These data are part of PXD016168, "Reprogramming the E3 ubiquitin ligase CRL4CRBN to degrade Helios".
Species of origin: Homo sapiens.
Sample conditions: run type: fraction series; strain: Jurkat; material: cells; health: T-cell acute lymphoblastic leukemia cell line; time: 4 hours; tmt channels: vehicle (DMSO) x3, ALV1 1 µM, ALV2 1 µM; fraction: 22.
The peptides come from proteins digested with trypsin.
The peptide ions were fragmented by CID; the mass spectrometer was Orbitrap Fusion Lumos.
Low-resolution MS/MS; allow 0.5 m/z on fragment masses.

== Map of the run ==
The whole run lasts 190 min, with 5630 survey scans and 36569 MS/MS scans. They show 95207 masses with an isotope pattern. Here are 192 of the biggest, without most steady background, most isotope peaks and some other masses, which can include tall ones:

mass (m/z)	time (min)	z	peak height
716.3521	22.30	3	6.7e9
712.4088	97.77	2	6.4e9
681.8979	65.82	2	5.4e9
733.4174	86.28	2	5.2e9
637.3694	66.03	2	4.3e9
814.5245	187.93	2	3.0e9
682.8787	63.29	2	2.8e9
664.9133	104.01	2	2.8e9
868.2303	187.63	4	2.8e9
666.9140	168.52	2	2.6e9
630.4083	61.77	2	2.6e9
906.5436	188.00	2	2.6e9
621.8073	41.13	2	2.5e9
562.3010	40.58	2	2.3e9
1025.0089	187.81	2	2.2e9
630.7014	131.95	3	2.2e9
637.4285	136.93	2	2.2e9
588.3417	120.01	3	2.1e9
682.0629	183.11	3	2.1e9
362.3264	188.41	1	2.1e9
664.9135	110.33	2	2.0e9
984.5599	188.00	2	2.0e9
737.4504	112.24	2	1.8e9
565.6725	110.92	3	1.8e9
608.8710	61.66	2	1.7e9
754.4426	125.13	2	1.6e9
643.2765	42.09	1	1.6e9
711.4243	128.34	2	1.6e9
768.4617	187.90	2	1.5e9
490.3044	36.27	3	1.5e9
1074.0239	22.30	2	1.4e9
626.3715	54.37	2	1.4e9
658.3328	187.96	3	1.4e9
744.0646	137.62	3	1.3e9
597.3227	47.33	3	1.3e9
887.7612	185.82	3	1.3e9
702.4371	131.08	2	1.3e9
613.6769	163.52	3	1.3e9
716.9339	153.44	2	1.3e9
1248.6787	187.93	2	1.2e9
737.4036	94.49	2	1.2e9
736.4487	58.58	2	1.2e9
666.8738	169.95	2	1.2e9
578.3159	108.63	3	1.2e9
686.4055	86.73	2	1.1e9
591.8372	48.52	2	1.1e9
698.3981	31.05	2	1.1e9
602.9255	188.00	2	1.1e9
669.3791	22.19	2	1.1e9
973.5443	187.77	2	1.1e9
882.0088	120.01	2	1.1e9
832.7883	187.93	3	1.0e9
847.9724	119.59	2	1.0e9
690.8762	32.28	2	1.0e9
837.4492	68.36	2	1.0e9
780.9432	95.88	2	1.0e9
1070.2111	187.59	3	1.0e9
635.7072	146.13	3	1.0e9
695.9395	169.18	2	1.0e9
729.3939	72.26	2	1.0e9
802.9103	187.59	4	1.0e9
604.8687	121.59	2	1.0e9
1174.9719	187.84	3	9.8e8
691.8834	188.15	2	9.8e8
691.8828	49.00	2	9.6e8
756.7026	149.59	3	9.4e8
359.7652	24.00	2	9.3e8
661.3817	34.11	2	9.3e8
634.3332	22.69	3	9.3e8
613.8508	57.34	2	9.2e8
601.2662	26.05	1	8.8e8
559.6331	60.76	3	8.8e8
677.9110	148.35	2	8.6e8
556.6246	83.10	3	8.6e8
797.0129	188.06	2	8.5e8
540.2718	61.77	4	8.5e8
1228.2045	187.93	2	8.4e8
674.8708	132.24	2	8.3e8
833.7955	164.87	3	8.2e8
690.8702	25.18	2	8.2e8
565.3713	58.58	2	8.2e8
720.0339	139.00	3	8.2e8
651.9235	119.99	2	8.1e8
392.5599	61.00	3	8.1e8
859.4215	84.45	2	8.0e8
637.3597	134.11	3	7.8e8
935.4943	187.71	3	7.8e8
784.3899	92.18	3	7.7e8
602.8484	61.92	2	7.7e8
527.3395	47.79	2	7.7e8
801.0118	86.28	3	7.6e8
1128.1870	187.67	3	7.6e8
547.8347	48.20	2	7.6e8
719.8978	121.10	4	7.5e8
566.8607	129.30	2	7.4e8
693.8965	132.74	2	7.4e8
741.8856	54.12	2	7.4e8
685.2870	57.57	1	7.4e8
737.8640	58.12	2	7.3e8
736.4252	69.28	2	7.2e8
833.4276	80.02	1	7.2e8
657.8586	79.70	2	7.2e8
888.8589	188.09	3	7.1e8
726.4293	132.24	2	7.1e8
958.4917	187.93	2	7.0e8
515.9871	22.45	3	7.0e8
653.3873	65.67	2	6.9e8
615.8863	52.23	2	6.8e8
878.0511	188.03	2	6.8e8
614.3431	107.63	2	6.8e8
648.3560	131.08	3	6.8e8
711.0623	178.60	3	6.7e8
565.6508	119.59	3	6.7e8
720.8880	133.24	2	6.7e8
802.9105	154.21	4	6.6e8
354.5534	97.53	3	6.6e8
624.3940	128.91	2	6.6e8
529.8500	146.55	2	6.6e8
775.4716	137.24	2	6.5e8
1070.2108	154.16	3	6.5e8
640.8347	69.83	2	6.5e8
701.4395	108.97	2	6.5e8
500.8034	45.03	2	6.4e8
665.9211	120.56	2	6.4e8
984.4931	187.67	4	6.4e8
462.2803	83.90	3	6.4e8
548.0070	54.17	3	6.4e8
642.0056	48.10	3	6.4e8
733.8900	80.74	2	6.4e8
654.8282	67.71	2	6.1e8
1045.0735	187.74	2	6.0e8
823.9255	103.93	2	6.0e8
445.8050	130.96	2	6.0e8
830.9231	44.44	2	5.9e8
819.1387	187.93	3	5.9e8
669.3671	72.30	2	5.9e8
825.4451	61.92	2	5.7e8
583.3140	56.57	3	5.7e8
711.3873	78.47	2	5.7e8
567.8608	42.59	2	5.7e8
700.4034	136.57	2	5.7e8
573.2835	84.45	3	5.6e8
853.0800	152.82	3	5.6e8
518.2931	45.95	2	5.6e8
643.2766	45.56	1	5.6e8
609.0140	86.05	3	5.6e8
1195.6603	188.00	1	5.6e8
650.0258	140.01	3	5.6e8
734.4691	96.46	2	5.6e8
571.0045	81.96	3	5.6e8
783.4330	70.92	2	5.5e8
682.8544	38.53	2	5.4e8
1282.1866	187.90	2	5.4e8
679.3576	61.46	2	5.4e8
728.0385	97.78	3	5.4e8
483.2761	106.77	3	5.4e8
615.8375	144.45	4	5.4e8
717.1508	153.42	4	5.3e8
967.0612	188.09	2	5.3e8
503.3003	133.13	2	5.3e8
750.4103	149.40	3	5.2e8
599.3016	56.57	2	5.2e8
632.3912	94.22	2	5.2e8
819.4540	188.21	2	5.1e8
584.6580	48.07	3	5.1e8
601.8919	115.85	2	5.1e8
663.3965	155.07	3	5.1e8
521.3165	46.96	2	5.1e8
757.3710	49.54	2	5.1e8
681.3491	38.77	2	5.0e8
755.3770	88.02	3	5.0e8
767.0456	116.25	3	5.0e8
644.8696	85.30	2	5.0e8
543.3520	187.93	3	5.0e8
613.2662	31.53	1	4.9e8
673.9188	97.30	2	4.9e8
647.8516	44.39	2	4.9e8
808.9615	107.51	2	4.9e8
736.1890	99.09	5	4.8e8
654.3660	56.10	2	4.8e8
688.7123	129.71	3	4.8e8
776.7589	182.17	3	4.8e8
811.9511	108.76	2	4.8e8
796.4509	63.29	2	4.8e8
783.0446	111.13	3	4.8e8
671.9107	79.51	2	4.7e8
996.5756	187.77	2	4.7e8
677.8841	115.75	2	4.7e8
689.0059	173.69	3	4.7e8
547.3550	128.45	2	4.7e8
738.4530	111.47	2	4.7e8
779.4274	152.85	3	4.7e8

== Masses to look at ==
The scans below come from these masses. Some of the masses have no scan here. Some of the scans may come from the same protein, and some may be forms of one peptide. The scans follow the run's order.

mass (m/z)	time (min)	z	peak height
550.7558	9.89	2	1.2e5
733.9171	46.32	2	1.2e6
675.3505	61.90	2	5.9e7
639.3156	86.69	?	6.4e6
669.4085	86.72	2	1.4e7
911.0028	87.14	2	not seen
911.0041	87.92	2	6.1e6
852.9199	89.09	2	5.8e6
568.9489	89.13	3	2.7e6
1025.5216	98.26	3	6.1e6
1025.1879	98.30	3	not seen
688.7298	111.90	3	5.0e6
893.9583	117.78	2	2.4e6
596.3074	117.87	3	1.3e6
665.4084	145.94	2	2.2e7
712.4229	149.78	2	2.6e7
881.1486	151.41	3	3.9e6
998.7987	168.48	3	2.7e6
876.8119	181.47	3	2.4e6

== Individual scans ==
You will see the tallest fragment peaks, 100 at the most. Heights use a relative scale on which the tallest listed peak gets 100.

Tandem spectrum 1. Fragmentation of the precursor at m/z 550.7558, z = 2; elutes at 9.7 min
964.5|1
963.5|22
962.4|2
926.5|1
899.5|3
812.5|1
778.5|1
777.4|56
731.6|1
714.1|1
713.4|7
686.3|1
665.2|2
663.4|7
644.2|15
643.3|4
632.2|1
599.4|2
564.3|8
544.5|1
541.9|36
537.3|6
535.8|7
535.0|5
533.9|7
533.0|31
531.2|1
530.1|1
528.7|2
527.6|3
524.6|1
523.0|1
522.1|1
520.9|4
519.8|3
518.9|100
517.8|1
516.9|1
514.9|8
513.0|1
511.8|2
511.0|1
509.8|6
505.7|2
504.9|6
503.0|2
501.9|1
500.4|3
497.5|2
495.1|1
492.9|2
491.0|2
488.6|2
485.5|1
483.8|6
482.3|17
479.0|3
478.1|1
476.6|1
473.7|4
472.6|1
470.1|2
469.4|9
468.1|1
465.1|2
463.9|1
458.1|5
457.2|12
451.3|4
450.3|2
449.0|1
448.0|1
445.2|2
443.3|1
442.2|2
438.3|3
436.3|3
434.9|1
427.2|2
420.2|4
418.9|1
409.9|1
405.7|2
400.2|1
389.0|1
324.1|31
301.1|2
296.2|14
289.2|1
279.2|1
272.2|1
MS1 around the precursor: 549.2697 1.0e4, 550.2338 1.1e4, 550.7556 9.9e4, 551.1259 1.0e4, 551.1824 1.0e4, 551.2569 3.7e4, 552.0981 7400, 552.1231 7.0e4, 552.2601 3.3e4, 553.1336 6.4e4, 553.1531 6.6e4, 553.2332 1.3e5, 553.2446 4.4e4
Proposed peptide: HWNVQM[+15.9949]NR (confidence 0.99)
Source protein: Differentially expressed in FDCP 6 homolog (DEF6, Q9H4E7)
Interpreted peaks:
296.2  a2
324.1  b2
420.2  b3-H2O
436.3  y3
438.3  b3
482.3  y7++
537.3  b4
541.9  prec-H2O++
564.3  y4
663.4  y5
777.4  y6
778.5  y6 M+1
963.5  y7
964.5  y7 M+1

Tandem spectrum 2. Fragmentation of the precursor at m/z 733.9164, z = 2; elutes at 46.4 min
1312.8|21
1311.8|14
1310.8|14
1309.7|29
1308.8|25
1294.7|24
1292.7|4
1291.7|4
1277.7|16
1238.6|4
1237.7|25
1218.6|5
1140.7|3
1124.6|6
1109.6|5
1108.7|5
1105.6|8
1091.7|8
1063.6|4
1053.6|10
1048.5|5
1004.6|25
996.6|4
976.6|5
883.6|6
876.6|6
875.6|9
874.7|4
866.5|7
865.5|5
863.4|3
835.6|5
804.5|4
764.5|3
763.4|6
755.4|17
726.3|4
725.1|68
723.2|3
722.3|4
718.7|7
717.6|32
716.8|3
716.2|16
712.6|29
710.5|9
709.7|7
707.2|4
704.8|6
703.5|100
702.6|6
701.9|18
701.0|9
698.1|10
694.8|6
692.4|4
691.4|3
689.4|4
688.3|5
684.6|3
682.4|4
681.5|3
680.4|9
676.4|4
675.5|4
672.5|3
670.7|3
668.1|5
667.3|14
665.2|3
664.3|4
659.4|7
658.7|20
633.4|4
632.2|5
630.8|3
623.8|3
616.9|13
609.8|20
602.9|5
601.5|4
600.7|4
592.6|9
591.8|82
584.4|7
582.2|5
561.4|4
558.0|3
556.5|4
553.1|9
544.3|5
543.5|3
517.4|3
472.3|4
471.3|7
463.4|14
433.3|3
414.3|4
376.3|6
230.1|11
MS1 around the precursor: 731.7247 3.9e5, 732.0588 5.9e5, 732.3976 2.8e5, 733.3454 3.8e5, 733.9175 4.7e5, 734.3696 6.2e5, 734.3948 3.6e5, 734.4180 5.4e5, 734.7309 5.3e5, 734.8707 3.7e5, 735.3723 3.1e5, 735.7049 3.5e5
Proposed peptide: [+229.1629]-PSGLQYESK[+229.1629] (confidence 0.99)
Source protein: BRD4-interacting chromatin-remodeling complex-associated protein (BICRA, Q9NZM4)
Interpreted peaks:
376.3  y1
414.3  b2
463.4  y2
471.3  b3
556.5  a4
584.4  b4
712.6  b5
725.1  prec-H2O++
755.4  y4
865.5  y5-H2O
866.5  y5-NH3
875.6  b6
876.6  b6 M+1
883.6  y5
976.6  a7
996.6  y6
1004.6  b7
1053.6  y7
1063.6  a8
1091.7  b8
1140.7  y8

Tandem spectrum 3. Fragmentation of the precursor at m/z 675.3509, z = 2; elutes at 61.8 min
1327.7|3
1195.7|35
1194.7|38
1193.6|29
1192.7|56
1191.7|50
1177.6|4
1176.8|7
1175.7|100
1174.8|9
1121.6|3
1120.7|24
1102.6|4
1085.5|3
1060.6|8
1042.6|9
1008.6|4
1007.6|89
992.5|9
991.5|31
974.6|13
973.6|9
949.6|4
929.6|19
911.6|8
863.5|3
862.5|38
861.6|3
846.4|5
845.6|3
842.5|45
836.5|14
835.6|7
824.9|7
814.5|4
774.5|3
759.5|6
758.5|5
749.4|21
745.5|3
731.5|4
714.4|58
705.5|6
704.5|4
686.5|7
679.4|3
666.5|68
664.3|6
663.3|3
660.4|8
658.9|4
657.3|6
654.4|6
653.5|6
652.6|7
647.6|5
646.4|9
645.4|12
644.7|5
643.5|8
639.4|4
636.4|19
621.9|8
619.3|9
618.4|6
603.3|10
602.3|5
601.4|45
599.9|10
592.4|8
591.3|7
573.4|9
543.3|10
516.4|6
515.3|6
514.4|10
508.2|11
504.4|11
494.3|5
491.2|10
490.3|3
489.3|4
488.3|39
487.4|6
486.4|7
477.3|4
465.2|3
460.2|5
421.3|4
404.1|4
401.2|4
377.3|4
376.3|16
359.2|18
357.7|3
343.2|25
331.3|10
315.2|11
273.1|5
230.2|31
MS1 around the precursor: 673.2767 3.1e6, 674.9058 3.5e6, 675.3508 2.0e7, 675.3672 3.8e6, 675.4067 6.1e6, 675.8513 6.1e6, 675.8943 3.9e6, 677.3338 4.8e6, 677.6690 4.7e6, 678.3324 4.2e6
Proposed peptide: [+229.1629]-EELIQSMDR (confidence 0.99)
Source protein: Nuclear receptor corepressor 1 (NCOR1, O75376)
Interpreted peaks:
273.1  y2-NH3
331.3  a1
359.2  b1
404.1  y3-NH3
421.3  y3
460.2  a2
488.3  b2
489.3  b2 M+1
491.2  y4-NH3
508.2  y4
573.4  a3
601.4  b3
602.3  b3 M+1
618.4  y5-H2O
619.3  y5-NH3
636.4  y5
666.5  prec-H2O++
686.5  a4
714.4  b4
749.4  y6
814.5  a5
842.5  b5
862.5  y7
863.5  y7 M+1
911.6  b6-H2O
929.6  b6
973.6  y8-H2O
974.6  y8-NH3
991.5  y8
992.5  y8 M+1
1042.6  b7-H2O
1060.6  b7
1175.7  b8
1176.8  b8 M+1

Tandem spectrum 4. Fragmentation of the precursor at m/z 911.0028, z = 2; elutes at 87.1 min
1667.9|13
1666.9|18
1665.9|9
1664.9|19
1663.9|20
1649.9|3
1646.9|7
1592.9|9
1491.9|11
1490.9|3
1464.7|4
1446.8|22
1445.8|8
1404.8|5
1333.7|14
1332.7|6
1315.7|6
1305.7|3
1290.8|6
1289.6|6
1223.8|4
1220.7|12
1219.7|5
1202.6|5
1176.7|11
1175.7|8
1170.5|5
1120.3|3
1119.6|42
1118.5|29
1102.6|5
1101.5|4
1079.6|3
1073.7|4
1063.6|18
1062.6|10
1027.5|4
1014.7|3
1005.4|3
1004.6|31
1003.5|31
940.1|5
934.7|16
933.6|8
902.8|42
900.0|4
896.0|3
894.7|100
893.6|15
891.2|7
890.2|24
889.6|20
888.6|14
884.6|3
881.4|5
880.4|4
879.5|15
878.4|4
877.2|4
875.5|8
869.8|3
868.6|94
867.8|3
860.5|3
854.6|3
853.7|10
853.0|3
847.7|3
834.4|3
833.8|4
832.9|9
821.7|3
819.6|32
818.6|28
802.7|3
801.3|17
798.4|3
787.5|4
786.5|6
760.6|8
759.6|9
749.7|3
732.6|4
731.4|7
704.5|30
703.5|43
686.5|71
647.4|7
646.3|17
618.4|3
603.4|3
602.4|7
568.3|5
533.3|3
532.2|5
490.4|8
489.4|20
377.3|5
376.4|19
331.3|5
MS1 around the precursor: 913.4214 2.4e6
Proposed peptide: [+229.1629]-TSNNIEDDTILK[+229.1629] (confidence 0.99)
Source protein: Erythroid differentiation-related factor 1 (EDRF1, Q3B7T1)
Interpreted peaks:
331.3  b1
376.4  y1
377.3  y1 M+1
489.4  y2
490.4  y2 M+1
532.2  b3
602.4  y3
603.4  y3 M+1
618.4  a4
646.3  b4
647.4  b4 M+1
686.5  y4-NH3
703.5  y4
731.4  a5
759.6  b5
818.6  y5
860.5  a6
888.6  b6
933.6  y6
1003.5  b7
1062.6  y7
1101.5  b8-NH3
1118.5  b8
1175.7  y8
1202.6  b9-NH3
1219.7  b9
1315.7  b10-NH3
1332.7  b10
1445.8  b11
1490.9  y11

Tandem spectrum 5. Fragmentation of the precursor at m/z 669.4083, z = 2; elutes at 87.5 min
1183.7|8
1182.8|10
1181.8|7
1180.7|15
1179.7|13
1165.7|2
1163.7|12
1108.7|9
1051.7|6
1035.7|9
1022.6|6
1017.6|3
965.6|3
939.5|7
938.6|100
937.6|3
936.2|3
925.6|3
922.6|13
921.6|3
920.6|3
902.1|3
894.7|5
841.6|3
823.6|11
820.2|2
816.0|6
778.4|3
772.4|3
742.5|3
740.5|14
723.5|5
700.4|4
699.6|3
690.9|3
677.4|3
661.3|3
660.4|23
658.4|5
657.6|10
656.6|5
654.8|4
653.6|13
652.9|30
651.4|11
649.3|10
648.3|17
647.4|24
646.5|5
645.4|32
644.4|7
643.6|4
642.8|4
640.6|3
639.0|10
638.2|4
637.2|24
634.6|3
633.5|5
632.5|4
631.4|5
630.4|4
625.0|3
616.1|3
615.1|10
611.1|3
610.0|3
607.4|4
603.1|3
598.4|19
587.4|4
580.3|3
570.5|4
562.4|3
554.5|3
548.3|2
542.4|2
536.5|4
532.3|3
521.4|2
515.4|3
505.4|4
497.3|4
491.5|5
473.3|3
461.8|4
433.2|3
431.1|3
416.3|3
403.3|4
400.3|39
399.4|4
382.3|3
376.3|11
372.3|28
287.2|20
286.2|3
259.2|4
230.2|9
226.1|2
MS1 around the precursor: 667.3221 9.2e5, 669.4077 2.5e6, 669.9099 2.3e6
Proposed peptide: [+229.1629]-GLPTPQVLQR (confidence 0.99)
Source protein: MAP kinase-interacting serine/threonine-protein kinase 1 (MKNK1, Q9BUB5)
Interpreted peaks:
259.2  a1
286.2  y2-NH3
287.2  b1
372.3  a2
382.3  b2-H2O
400.3  b2
416.3  y3
515.4  y4
570.5  a4
580.3  b4-H2O
598.4  b4
660.4  prec-H2O++
677.4  b5-H2O
740.5  y6
823.6  b6
841.6  y7
920.6  y8-H2O
922.6  b7
938.6  y8
939.5  y8 M+1
1017.6  b8-H2O
1035.7  b8
1051.7  y9
1163.7  b9

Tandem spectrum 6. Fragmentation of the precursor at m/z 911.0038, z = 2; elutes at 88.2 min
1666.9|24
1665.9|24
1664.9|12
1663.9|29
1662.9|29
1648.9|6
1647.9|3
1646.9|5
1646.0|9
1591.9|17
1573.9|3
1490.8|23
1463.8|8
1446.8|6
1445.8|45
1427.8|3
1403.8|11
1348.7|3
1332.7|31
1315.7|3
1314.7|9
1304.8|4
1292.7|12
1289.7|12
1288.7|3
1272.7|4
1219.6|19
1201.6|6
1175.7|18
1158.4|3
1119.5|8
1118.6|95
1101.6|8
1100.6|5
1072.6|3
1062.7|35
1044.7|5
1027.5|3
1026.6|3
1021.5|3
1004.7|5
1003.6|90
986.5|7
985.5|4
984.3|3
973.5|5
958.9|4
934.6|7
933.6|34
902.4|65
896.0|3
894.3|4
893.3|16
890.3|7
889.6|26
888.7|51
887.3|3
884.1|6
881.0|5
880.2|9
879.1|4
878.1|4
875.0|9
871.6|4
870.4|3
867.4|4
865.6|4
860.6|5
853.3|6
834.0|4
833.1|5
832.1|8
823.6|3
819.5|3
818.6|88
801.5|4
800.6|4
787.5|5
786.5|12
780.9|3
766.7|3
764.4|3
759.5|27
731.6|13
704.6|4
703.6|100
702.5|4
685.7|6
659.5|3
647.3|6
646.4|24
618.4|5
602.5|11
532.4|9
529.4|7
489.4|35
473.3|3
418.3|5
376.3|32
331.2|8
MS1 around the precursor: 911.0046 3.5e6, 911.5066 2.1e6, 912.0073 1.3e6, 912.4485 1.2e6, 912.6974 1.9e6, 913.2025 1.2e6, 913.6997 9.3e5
Same precursor as scan 4. Recurring here: that scan's y2, y3, y4, y5, y6, y7, y8 and y11.
Proposed peptide: [+229.1629]-TSNNIEDDTILK[+229.1629] (confidence 0.99)
Source protein: Erythroid differentiation-related factor 1 (EDRF1, Q3B7T1)
Interpreted peaks:
331.2  b1
376.3  y1
418.3  b2
489.4  y2
532.4  b3
602.5  y3
618.4  a4
646.4  b4
647.3  b4 M+1
702.5  y10++
703.6  y4
704.6  y4 M+1
731.6  a5
759.5  b5
800.6  y5-H2O
818.6  y5
819.5  y5 M+1
860.6  a6
870.4  b6-H2O
871.6  b6-NH3
888.7  b6
889.6  b6 M+1
902.4  prec-H2O++
933.6  y6
934.6  y6 M+1
985.5  b7-H2O
986.5  b7-NH3
1003.6  b7
1004.7  b7 M+1
1044.7  y7-H2O
1062.7  y7
1100.6  b8-H2O
1101.6  b8-NH3
1118.6  b8
1119.5  b8 M+1
1175.7  y8
1201.6  b9-H2O
1219.6  b9
1272.7  y9-NH3
1289.7  y9
1314.7  b10-H2O
1332.7  b10
1403.8  y10
1427.8  b11-H2O
1445.8  b11
1446.8  b11 M+1
1490.8  y11

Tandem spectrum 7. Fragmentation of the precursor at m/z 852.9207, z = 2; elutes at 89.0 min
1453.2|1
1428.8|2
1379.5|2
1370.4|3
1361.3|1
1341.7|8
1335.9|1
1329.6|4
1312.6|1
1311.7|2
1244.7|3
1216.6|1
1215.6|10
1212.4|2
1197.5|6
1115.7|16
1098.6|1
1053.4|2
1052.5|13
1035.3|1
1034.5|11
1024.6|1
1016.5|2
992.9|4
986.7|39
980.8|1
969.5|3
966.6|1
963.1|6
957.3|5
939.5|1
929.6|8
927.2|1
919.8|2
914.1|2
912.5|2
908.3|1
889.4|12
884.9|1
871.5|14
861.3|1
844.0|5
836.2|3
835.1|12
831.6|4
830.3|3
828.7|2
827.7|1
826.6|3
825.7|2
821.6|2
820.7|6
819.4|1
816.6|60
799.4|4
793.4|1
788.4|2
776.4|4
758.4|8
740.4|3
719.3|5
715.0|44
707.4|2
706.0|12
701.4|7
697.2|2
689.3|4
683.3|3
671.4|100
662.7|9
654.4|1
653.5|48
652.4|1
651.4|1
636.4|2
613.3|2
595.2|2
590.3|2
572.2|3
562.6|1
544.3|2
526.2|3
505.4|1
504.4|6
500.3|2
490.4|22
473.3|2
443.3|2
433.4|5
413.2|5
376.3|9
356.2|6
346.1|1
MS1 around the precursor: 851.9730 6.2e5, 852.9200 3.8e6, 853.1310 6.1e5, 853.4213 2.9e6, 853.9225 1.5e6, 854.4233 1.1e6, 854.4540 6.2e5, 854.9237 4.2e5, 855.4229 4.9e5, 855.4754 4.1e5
Proposed peptide: EFSPEEGLYYNK[+229.1629] (confidence 0.99)
Source protein: Erythroid differentiation-related factor 1 (EDRF1, Q3B7T1)
Interpreted peaks:
376.3  y1
433.4  a4
490.4  y2
572.2  b5-H2O
653.5  y3
654.4  y3 M+1
662.7  y9-H2O++
671.4  y9++
701.4  b6-H2O
706.0  y10-H2O++
715.0  y10++
719.3  b6
758.4  b7-H2O
776.4  b7
799.4  y4-NH3
816.6  y4
844.0  prec-H2O++
871.5  b8-H2O
889.4  b8
929.6  y5
969.5  y6-NH3
986.7  y6
1034.5  b9-H2O
1052.5  b9
1053.4  b9 M+1
1115.7  y7
1197.5  b10-H2O
1215.6  b10
1216.6  b10 M+1
1244.7  y8
1329.6  b11
1341.7  y9
1428.8  y10

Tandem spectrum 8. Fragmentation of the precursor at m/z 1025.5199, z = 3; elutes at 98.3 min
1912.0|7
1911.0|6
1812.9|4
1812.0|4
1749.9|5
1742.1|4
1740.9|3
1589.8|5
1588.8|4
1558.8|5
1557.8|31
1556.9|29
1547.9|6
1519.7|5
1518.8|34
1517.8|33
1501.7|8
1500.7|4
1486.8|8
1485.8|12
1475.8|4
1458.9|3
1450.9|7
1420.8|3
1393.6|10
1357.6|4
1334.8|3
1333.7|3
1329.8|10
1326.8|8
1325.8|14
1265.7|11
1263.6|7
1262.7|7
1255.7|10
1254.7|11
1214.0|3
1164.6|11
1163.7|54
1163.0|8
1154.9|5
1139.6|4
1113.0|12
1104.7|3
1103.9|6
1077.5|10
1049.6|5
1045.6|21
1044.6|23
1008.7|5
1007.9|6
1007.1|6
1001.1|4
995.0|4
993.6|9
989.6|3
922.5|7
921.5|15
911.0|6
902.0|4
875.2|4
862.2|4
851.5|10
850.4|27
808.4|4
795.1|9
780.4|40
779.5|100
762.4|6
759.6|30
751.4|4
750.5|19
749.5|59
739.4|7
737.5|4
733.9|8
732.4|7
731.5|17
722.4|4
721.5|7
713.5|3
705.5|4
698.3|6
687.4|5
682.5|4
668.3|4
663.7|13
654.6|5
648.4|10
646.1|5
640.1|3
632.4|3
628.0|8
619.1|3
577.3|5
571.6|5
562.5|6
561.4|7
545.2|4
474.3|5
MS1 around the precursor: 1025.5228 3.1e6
Proposed peptide: [+229.1629]-MLSSTPPTPIAC[+57.0215]APSAVN[+0.9840]QAAPHQQNR (confidence 0.75); [+229.1629]-MLSSTPPTPIAC[+57.0215]APSAVNQ[+0.9840]AAPHQQNR (confidence 0.20)
Localization is not certain.
Source protein: Nuclear receptor corepressor 1 (NCOR1, O75376)
Interpreted peaks (first sequence):
474.3  b2
561.4  b3
628.0  b10++
632.4  y11++
648.4  b4
663.7  b11++
682.5  y5
731.5  b5-H2O
732.4  b5-H2O M+1
749.5  b5
750.5  b5 M+1
762.4  y6-NH3
779.5  y6
780.4  y6 M+1
850.4  y7
851.5  y7 M+1
911.0  y17++
921.5  y8
922.5  y8 M+1
1044.6  b8
1049.6  y9
1077.5  b19++
1113.0  b20++
1139.6  b21-H2O++
1163.7  y22++
1164.6  y10
1254.7  b10
1255.7  b10 M+1
1265.7  b23++
1325.8  b11
1326.8  b11 M+1
1329.8  b24++
1393.6  b25++
1450.9  b26++
1485.8  b12
1486.8  b12 M+1
1500.7  y14-H2O
1501.7  y14-NH3
1518.8  y14
1519.7  y14 M+1
1556.9  b13
1557.8  b13 M+1
1589.8  y15
1740.9  b15
1742.1  b15 M+1
1749.9  y16
1812.0  b16
1812.9  b16 M+1
1911.0  b17
1912.0  b17 M+1

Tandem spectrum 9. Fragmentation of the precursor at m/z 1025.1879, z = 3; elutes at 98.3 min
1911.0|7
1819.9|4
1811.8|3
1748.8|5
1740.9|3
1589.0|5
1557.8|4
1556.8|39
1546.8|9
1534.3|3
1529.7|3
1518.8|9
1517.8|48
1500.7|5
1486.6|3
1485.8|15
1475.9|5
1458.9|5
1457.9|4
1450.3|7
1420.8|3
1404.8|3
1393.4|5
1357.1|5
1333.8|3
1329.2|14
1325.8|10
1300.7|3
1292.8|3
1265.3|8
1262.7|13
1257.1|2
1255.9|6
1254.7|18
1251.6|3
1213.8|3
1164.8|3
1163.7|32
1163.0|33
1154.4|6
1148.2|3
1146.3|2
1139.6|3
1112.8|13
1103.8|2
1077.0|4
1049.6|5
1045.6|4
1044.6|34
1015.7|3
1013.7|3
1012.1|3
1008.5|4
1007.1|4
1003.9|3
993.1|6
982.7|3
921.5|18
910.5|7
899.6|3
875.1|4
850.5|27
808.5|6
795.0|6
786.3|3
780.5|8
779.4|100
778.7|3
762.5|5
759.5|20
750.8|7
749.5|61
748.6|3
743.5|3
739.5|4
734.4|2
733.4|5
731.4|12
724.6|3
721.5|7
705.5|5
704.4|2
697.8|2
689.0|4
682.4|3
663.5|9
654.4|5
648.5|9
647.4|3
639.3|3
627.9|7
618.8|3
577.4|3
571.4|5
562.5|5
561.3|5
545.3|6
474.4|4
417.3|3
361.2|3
Proposed peptide: [+229.1629]-MLSSTPPTPIAC[+57.0215]APSAVNQAAPHQQNR (confidence 0.99)
Source protein: Nuclear receptor corepressor 1 (NCOR1, O75376)
Interpreted peaks:
361.2  b1
417.3  y3
474.4  b2
545.3  y4
561.3  b3
648.5  b4
663.5  b11++
682.4  y5
721.5  a5
731.4  b5-H2O
749.5  b5
759.5  y14++
762.5  y6-NH3
779.4  y6
780.5  y6 M+1
795.0  y15++
850.5  y7
875.1  y16++
910.5  y17++
921.5  y8
1015.7  y19++
1044.6  b8
1045.6  b8 M+1
1049.6  y9
1112.8  b20++
1148.2  b21++
1163.0  y22++
1163.7  y10
1164.8  y10 M+1
1213.8  y23++
1254.7  b10
1255.9  b10 M+1
1262.7  y11
1265.3  b23++
1300.7  y25++
1325.8  b11
1329.2  b24++
1333.8  y12
1393.4  b25++
1420.8  y13
1450.3  b26++
1485.8  b12
1486.6  b12 M+1
1517.8  y14
1518.8  y14 M+1
1556.8  b13
1557.8  b13 M+1
1589.0  y15
1740.9  b15
1748.8  y16
1819.9  y17
1911.0  b17

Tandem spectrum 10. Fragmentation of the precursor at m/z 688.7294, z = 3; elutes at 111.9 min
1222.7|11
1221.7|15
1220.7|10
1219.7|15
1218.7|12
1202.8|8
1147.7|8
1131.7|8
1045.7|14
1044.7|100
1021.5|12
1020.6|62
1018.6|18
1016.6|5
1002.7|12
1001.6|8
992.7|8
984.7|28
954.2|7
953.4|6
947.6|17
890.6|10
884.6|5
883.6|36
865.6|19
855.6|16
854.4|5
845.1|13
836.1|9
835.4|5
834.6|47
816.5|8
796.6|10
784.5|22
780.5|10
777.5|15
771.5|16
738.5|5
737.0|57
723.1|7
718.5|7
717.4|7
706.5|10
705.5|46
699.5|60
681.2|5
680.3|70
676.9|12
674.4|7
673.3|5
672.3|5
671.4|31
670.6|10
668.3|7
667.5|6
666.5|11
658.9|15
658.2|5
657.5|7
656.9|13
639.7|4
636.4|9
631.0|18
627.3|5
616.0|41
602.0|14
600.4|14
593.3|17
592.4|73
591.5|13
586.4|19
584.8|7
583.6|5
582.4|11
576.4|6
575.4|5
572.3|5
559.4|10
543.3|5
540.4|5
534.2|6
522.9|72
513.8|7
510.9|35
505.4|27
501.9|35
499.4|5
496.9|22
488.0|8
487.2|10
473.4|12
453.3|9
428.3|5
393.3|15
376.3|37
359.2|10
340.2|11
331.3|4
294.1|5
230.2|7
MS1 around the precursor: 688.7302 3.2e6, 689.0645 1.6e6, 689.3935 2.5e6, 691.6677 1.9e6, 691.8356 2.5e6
Proposed peptide: [+229.1629]-NELLPSHPLELSEK[+229.1629] (confidence 0.99)
Source protein: Proteasome maturation protein (POMP, Q9Y244)
Interpreted peaks:
376.3  y1
473.4  b2
501.9  b7-H2O++
505.4  y2
510.9  b7++
522.9  y7++
559.4  b8++
575.4  y3-NH3
586.4  b3
591.5  y8++
592.4  y3
593.3  y3 M+1
616.0  b9++
680.3  b10++
699.5  b4
705.5  y4
706.5  y4 M+1
737.0  b11++
771.5  b12-H2O++
780.5  b12++
796.6  b5 or y12++
816.5  y5-H2O
834.6  y5
835.4  y5 M+1
836.1  b13-H2O++
845.1  b13++
855.6  a6
865.6  b6-H2O
883.6  b6
884.6  b6 M+1
947.6  y6
1020.6  b7
1021.5  b7 M+1
1044.7  y7
1045.7  y7 M+1

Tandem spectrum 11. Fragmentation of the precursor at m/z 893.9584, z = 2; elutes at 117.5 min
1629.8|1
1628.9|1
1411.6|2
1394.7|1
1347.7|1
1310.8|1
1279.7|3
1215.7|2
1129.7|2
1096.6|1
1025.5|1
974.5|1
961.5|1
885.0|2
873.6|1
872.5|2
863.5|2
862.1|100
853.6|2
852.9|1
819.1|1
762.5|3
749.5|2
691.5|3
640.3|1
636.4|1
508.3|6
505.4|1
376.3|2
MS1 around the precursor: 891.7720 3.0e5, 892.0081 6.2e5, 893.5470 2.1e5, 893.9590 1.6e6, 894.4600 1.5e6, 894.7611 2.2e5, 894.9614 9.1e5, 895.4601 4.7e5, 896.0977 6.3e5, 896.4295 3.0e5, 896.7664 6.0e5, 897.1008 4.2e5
Proposed peptide: [+229.1629]-YDQLM[+15.9949]EAWEK[+229.1629] (confidence 0.99)
Source protein: Nuclear receptor corepressor 1 (NCOR1, O75376) (or a close relative)
Interpreted peaks:
376.3  y1
505.4  y2
508.3  b2
636.4  b3
691.5  y3
749.5  b4
762.5  y4
885.0  prec-H2O++
1025.5  b6
1096.6  b7
1279.7  y8
1411.6  b9

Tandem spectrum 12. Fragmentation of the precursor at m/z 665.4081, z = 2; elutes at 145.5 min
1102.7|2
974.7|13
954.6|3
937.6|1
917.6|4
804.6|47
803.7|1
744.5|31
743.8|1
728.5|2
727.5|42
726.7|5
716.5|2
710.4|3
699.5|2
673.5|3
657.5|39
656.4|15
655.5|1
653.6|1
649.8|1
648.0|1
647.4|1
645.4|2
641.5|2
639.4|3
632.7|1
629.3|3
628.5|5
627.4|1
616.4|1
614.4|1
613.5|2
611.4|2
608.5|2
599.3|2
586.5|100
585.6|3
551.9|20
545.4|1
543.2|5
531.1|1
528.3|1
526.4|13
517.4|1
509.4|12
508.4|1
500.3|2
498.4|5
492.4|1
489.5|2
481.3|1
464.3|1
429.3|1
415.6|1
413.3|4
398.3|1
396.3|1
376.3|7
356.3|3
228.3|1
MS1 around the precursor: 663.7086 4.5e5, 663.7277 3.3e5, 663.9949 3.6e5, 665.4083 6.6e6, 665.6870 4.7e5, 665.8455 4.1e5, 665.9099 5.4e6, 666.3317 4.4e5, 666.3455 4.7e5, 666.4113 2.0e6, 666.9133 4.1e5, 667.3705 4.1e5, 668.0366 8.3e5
Proposed peptide: NIQGLFAPLK[+229.1629] (confidence 0.99)
Source protein: Proteasome maturation protein (POMP, Q9Y244)
Interpreted peaks:
356.3  b3
376.3  y1
413.3  b4
498.4  a5
509.4  b5-NH3
526.4  b5
551.9  y8++
586.5  y3
645.4  a6
657.5  y4
673.5  b6
716.5  a7
727.5  b7-NH3
728.5  b7-NH3 M+1
744.5  b7
804.6  y5
917.6  y6
954.6  b9
974.7  y7
1102.7  y8

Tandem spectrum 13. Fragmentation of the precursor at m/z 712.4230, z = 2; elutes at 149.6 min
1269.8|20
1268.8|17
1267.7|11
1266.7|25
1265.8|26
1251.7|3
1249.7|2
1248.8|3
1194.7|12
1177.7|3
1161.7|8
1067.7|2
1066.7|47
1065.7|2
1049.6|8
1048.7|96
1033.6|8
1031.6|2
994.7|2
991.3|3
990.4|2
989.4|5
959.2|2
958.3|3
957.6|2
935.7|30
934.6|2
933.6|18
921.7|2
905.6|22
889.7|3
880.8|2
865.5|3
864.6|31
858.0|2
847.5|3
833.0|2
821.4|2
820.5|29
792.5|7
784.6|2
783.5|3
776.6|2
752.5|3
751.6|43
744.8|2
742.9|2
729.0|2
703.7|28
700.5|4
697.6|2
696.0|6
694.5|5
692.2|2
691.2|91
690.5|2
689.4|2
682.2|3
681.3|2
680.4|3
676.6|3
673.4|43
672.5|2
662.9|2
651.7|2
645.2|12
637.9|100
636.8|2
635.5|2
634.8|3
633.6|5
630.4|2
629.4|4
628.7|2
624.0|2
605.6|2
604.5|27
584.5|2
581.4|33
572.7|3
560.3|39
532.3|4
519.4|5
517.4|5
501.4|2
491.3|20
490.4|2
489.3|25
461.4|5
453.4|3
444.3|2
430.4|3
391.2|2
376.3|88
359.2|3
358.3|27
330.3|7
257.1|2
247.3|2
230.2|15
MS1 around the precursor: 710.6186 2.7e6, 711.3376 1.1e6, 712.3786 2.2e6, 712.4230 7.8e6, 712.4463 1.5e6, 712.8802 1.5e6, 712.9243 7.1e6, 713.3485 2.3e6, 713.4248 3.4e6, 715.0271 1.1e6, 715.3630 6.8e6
Proposed peptide: [+229.1629]-QMALFLDK[+229.1629] (confidence 0.99)
Source protein: Erythroid differentiation-related factor 1 (EDRF1, Q3B7T1)
Interpreted peaks:
330.3  a1
358.3  b1
376.3  y1
461.4  a2
489.3  b2
490.4  b2 M+1
491.3  y2
532.3  a3
560.3  b3
604.5  y3
605.6  y3 M+1
673.4  b4
703.7  prec-H2O++
751.6  y4
752.5  y4 M+1
792.5  a5
820.5  b5
821.4  b5 M+1
847.5  y5-NH3
864.6  y5
865.5  y5 M+1
905.6  a6
933.6  b6
934.6  b6 M+1
935.7  y6
1048.7  b7
1066.7  y7
1067.7  y7 M+1

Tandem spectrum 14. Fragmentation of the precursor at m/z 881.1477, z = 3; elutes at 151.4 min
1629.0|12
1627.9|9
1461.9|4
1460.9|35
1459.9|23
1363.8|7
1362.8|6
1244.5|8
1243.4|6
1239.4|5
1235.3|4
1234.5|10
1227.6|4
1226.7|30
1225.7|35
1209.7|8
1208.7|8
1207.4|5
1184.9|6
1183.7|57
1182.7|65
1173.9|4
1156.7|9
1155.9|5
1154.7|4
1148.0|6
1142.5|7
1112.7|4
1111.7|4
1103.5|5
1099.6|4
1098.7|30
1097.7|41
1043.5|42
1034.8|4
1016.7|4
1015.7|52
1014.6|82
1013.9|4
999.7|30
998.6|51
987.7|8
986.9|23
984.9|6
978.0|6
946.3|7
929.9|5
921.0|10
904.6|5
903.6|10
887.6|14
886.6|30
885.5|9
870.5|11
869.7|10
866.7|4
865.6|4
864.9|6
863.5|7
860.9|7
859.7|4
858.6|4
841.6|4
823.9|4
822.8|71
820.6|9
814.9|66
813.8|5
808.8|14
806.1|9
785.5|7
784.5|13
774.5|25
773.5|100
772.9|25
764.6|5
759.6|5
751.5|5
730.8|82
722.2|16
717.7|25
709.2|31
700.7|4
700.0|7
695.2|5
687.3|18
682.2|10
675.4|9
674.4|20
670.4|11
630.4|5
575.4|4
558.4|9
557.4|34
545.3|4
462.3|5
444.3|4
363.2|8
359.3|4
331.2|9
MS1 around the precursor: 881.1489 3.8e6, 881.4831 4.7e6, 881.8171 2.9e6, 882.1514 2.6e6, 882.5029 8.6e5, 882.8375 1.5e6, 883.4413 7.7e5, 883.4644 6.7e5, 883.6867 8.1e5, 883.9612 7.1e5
Proposed peptide: [+229.1629]-EWEVLQPAPHQVITNLPEGVR (confidence 0.99)
Source protein: Nuclear receptor corepressor 1 (NCOR1, O75376)
Interpreted peaks:
331.2  y3
359.3  b1
545.3  b2
557.4  y5
558.4  y5 M+1
670.4  y6
674.4  b3
675.4  b3 M+1
682.2  y12++
709.2  b10++
730.8  y13++
772.9  b11++
773.5  b4
774.5  b4 M+1
784.5  y7
785.5  y7 M+1
814.9  y15++
822.8  b12++
858.6  a5
869.7  y16-H2O++
885.5  y8
886.6  b5
887.6  b5 M+1
986.9  b15++
998.6  y9
999.7  y9 M+1
1014.6  b6
1015.7  b6 M+1
1043.5  b16++
1097.7  y10
1098.7  y10 M+1
1111.7  b7
1154.7  a8
1182.7  b8
1183.7  b8 M+1
1208.7  y11-NH3
1225.7  y11
1226.7  y11 M+1
1234.5  b20++
1362.8  y12
1459.9  y13
1627.9  y15

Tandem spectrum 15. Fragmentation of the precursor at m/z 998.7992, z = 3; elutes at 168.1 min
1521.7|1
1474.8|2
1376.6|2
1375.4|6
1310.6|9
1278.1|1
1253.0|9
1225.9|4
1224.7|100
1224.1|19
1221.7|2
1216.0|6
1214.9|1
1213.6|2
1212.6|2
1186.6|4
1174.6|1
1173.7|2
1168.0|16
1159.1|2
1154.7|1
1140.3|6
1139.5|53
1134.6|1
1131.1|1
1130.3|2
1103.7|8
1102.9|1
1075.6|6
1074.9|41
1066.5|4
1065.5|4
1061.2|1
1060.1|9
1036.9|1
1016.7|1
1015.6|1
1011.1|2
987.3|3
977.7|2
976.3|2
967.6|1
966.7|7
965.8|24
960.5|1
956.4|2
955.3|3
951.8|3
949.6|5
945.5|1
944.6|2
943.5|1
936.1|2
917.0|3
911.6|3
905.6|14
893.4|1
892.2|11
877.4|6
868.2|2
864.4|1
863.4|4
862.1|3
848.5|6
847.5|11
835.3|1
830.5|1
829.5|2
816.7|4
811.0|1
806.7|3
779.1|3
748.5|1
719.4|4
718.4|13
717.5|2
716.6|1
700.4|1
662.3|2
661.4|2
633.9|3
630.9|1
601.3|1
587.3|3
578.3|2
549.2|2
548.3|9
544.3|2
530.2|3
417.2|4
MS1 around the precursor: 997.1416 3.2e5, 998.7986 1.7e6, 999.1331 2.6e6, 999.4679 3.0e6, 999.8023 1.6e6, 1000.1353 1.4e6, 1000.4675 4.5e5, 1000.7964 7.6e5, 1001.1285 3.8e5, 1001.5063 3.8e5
Proposed peptide: [+229.1629]-GIGSPSTDASASDVHGNFAFEGIGDEDL (confidence 0.99)
Source protein: Sorting nexin-17 (SNX17, Q15036)
Interpreted peaks:
530.2  y5-H2O
544.3  b4
548.3  y5
549.2  y5 M+1
661.4  y6
718.4  y7
719.4  y7 M+1
806.7  b15++
829.5  b7
830.5  b7 M+1
847.5  y8
848.5  y8 M+1
892.2  b17++
911.6  y17++
965.8  b18++
1065.5  y10
1066.5  y10 M+1
1074.9  b20++
1139.5  b21++
1168.0  b22++
1224.1  b23++
1253.0  b24++
1310.6  b25++
1474.8  b14

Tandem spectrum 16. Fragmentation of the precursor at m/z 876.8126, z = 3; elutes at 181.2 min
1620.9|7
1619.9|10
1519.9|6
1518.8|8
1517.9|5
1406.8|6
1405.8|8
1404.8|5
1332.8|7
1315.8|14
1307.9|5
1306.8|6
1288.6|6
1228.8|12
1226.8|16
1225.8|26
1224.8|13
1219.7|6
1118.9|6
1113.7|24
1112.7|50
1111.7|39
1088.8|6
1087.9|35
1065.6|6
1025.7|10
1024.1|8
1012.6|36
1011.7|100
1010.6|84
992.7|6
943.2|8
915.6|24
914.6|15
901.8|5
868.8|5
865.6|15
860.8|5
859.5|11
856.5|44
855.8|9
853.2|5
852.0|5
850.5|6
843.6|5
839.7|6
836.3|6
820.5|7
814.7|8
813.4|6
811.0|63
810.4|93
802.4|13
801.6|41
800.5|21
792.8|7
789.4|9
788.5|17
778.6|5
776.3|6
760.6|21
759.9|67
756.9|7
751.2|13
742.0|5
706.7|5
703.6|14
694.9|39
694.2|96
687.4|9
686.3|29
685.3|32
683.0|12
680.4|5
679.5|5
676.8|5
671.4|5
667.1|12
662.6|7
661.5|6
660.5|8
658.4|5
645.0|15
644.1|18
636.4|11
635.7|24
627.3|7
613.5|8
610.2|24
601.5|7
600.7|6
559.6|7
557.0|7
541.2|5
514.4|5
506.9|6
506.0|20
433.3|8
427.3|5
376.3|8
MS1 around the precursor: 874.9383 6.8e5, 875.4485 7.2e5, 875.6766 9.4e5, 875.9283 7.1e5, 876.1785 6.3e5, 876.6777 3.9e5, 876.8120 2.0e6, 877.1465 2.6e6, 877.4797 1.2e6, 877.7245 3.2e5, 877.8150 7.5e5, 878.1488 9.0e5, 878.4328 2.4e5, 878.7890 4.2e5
Proposed peptide: [+229.1629]-PSVFQGTNGTSVITPLDPTAQLR (confidence 0.90)
Source protein: Nuclear receptor corepressor 1 (NCOR1, O75376)
Interpreted peaks:
506.0  y9++
660.5  b4
662.6  y12++
685.3  y6
694.2  b12-H2O++
759.9  b13++
788.5  b5
789.4  b5 M+1
800.5  y7
810.4  b14++
1010.6  y9
1111.7  y10
1224.8  y11
1288.6  b11-NH3
1306.8  y12-NH3
1307.9  y12-NH3 M+1
1404.8  b12
1517.9  b13

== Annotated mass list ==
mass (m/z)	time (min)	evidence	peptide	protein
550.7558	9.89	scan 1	HWNVQM[+15.9949]NR	DEF6
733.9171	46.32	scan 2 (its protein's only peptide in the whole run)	[+229.1629]-PSGLQYESK[+229.1629]	BICRA (rests on one peptide)
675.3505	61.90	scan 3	[+229.1629]-EELIQSMDR	NCOR1
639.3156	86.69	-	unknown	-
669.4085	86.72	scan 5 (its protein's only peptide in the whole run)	[+229.1629]-GLPTPQVLQR	MKNK1 (rests on one peptide)
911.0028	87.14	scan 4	[+229.1629]-TSNNIEDDTILK[+229.1629]	EDRF1
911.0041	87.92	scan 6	[+229.1629]-TSNNIEDDTILK[+229.1629]	EDRF1
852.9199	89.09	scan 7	EFSPEEGLYYNK[+229.1629]	EDRF1
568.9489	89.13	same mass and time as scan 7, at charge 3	EFSPEEGLYYNK[+229.1629]	EDRF1
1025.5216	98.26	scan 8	[+229.1629]-MLSSTPPTPIAC[+57.0215]APSAVN[+0.9840]QAAPHQQNR (site uncertain)	NCOR1
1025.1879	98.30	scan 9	[+229.1629]-MLSSTPPTPIAC[+57.0215]APSAVNQAAPHQQNR	NCOR1
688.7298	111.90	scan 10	[+229.1629]-NELLPSHPLELSEK[+229.1629]	POMP
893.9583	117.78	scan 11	[+229.1629]-YDQLM[+15.9949]EAWEK[+229.1629]	NCOR1 (or a close relative)
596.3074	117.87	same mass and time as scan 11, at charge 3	[+229.1629]-YDQLM[+15.9949]EAWEK[+229.1629]	NCOR1 (or a close relative)
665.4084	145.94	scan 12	NIQGLFAPLK[+229.1629]	POMP
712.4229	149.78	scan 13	[+229.1629]-QMALFLDK[+229.1629]	EDRF1
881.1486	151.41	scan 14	[+229.1629]-EWEVLQPAPHQVITNLPEGVR	NCOR1
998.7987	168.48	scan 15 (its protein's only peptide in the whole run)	[+229.1629]-GIGSPSTDASASDVHGNFAFEGIGDEDL	SNX17 (rests on one peptide)
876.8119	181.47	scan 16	[+229.1629]-PSVFQGTNGTSVITPLDPTAQLR	NCOR1

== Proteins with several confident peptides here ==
- Scans 3, 8, 9, 11, 14 and 16: 5 peptides of Nuclear receptor corepressor 1 (NCOR1, O75376). These scans cover residues 179-187, 311-320, 1003-1023, 1772-1794 and 2392-2418 of its 2440 residues. 1 of the peptides could also come from a close relative.
- Scans 4, 6, 7 and 13: 3 peptides of Erythroid differentiation-related factor 1 (EDRF1, Q3B7T1). These scans cover residues 653-660, 927-938 and 1181-1192 of its 1238 residues.
- Scans 10 and 12: 2 peptides of Proteasome maturation protein (POMP, Q9Y244). These scans cover residues 40-53 and 69-78 of its 141 residues.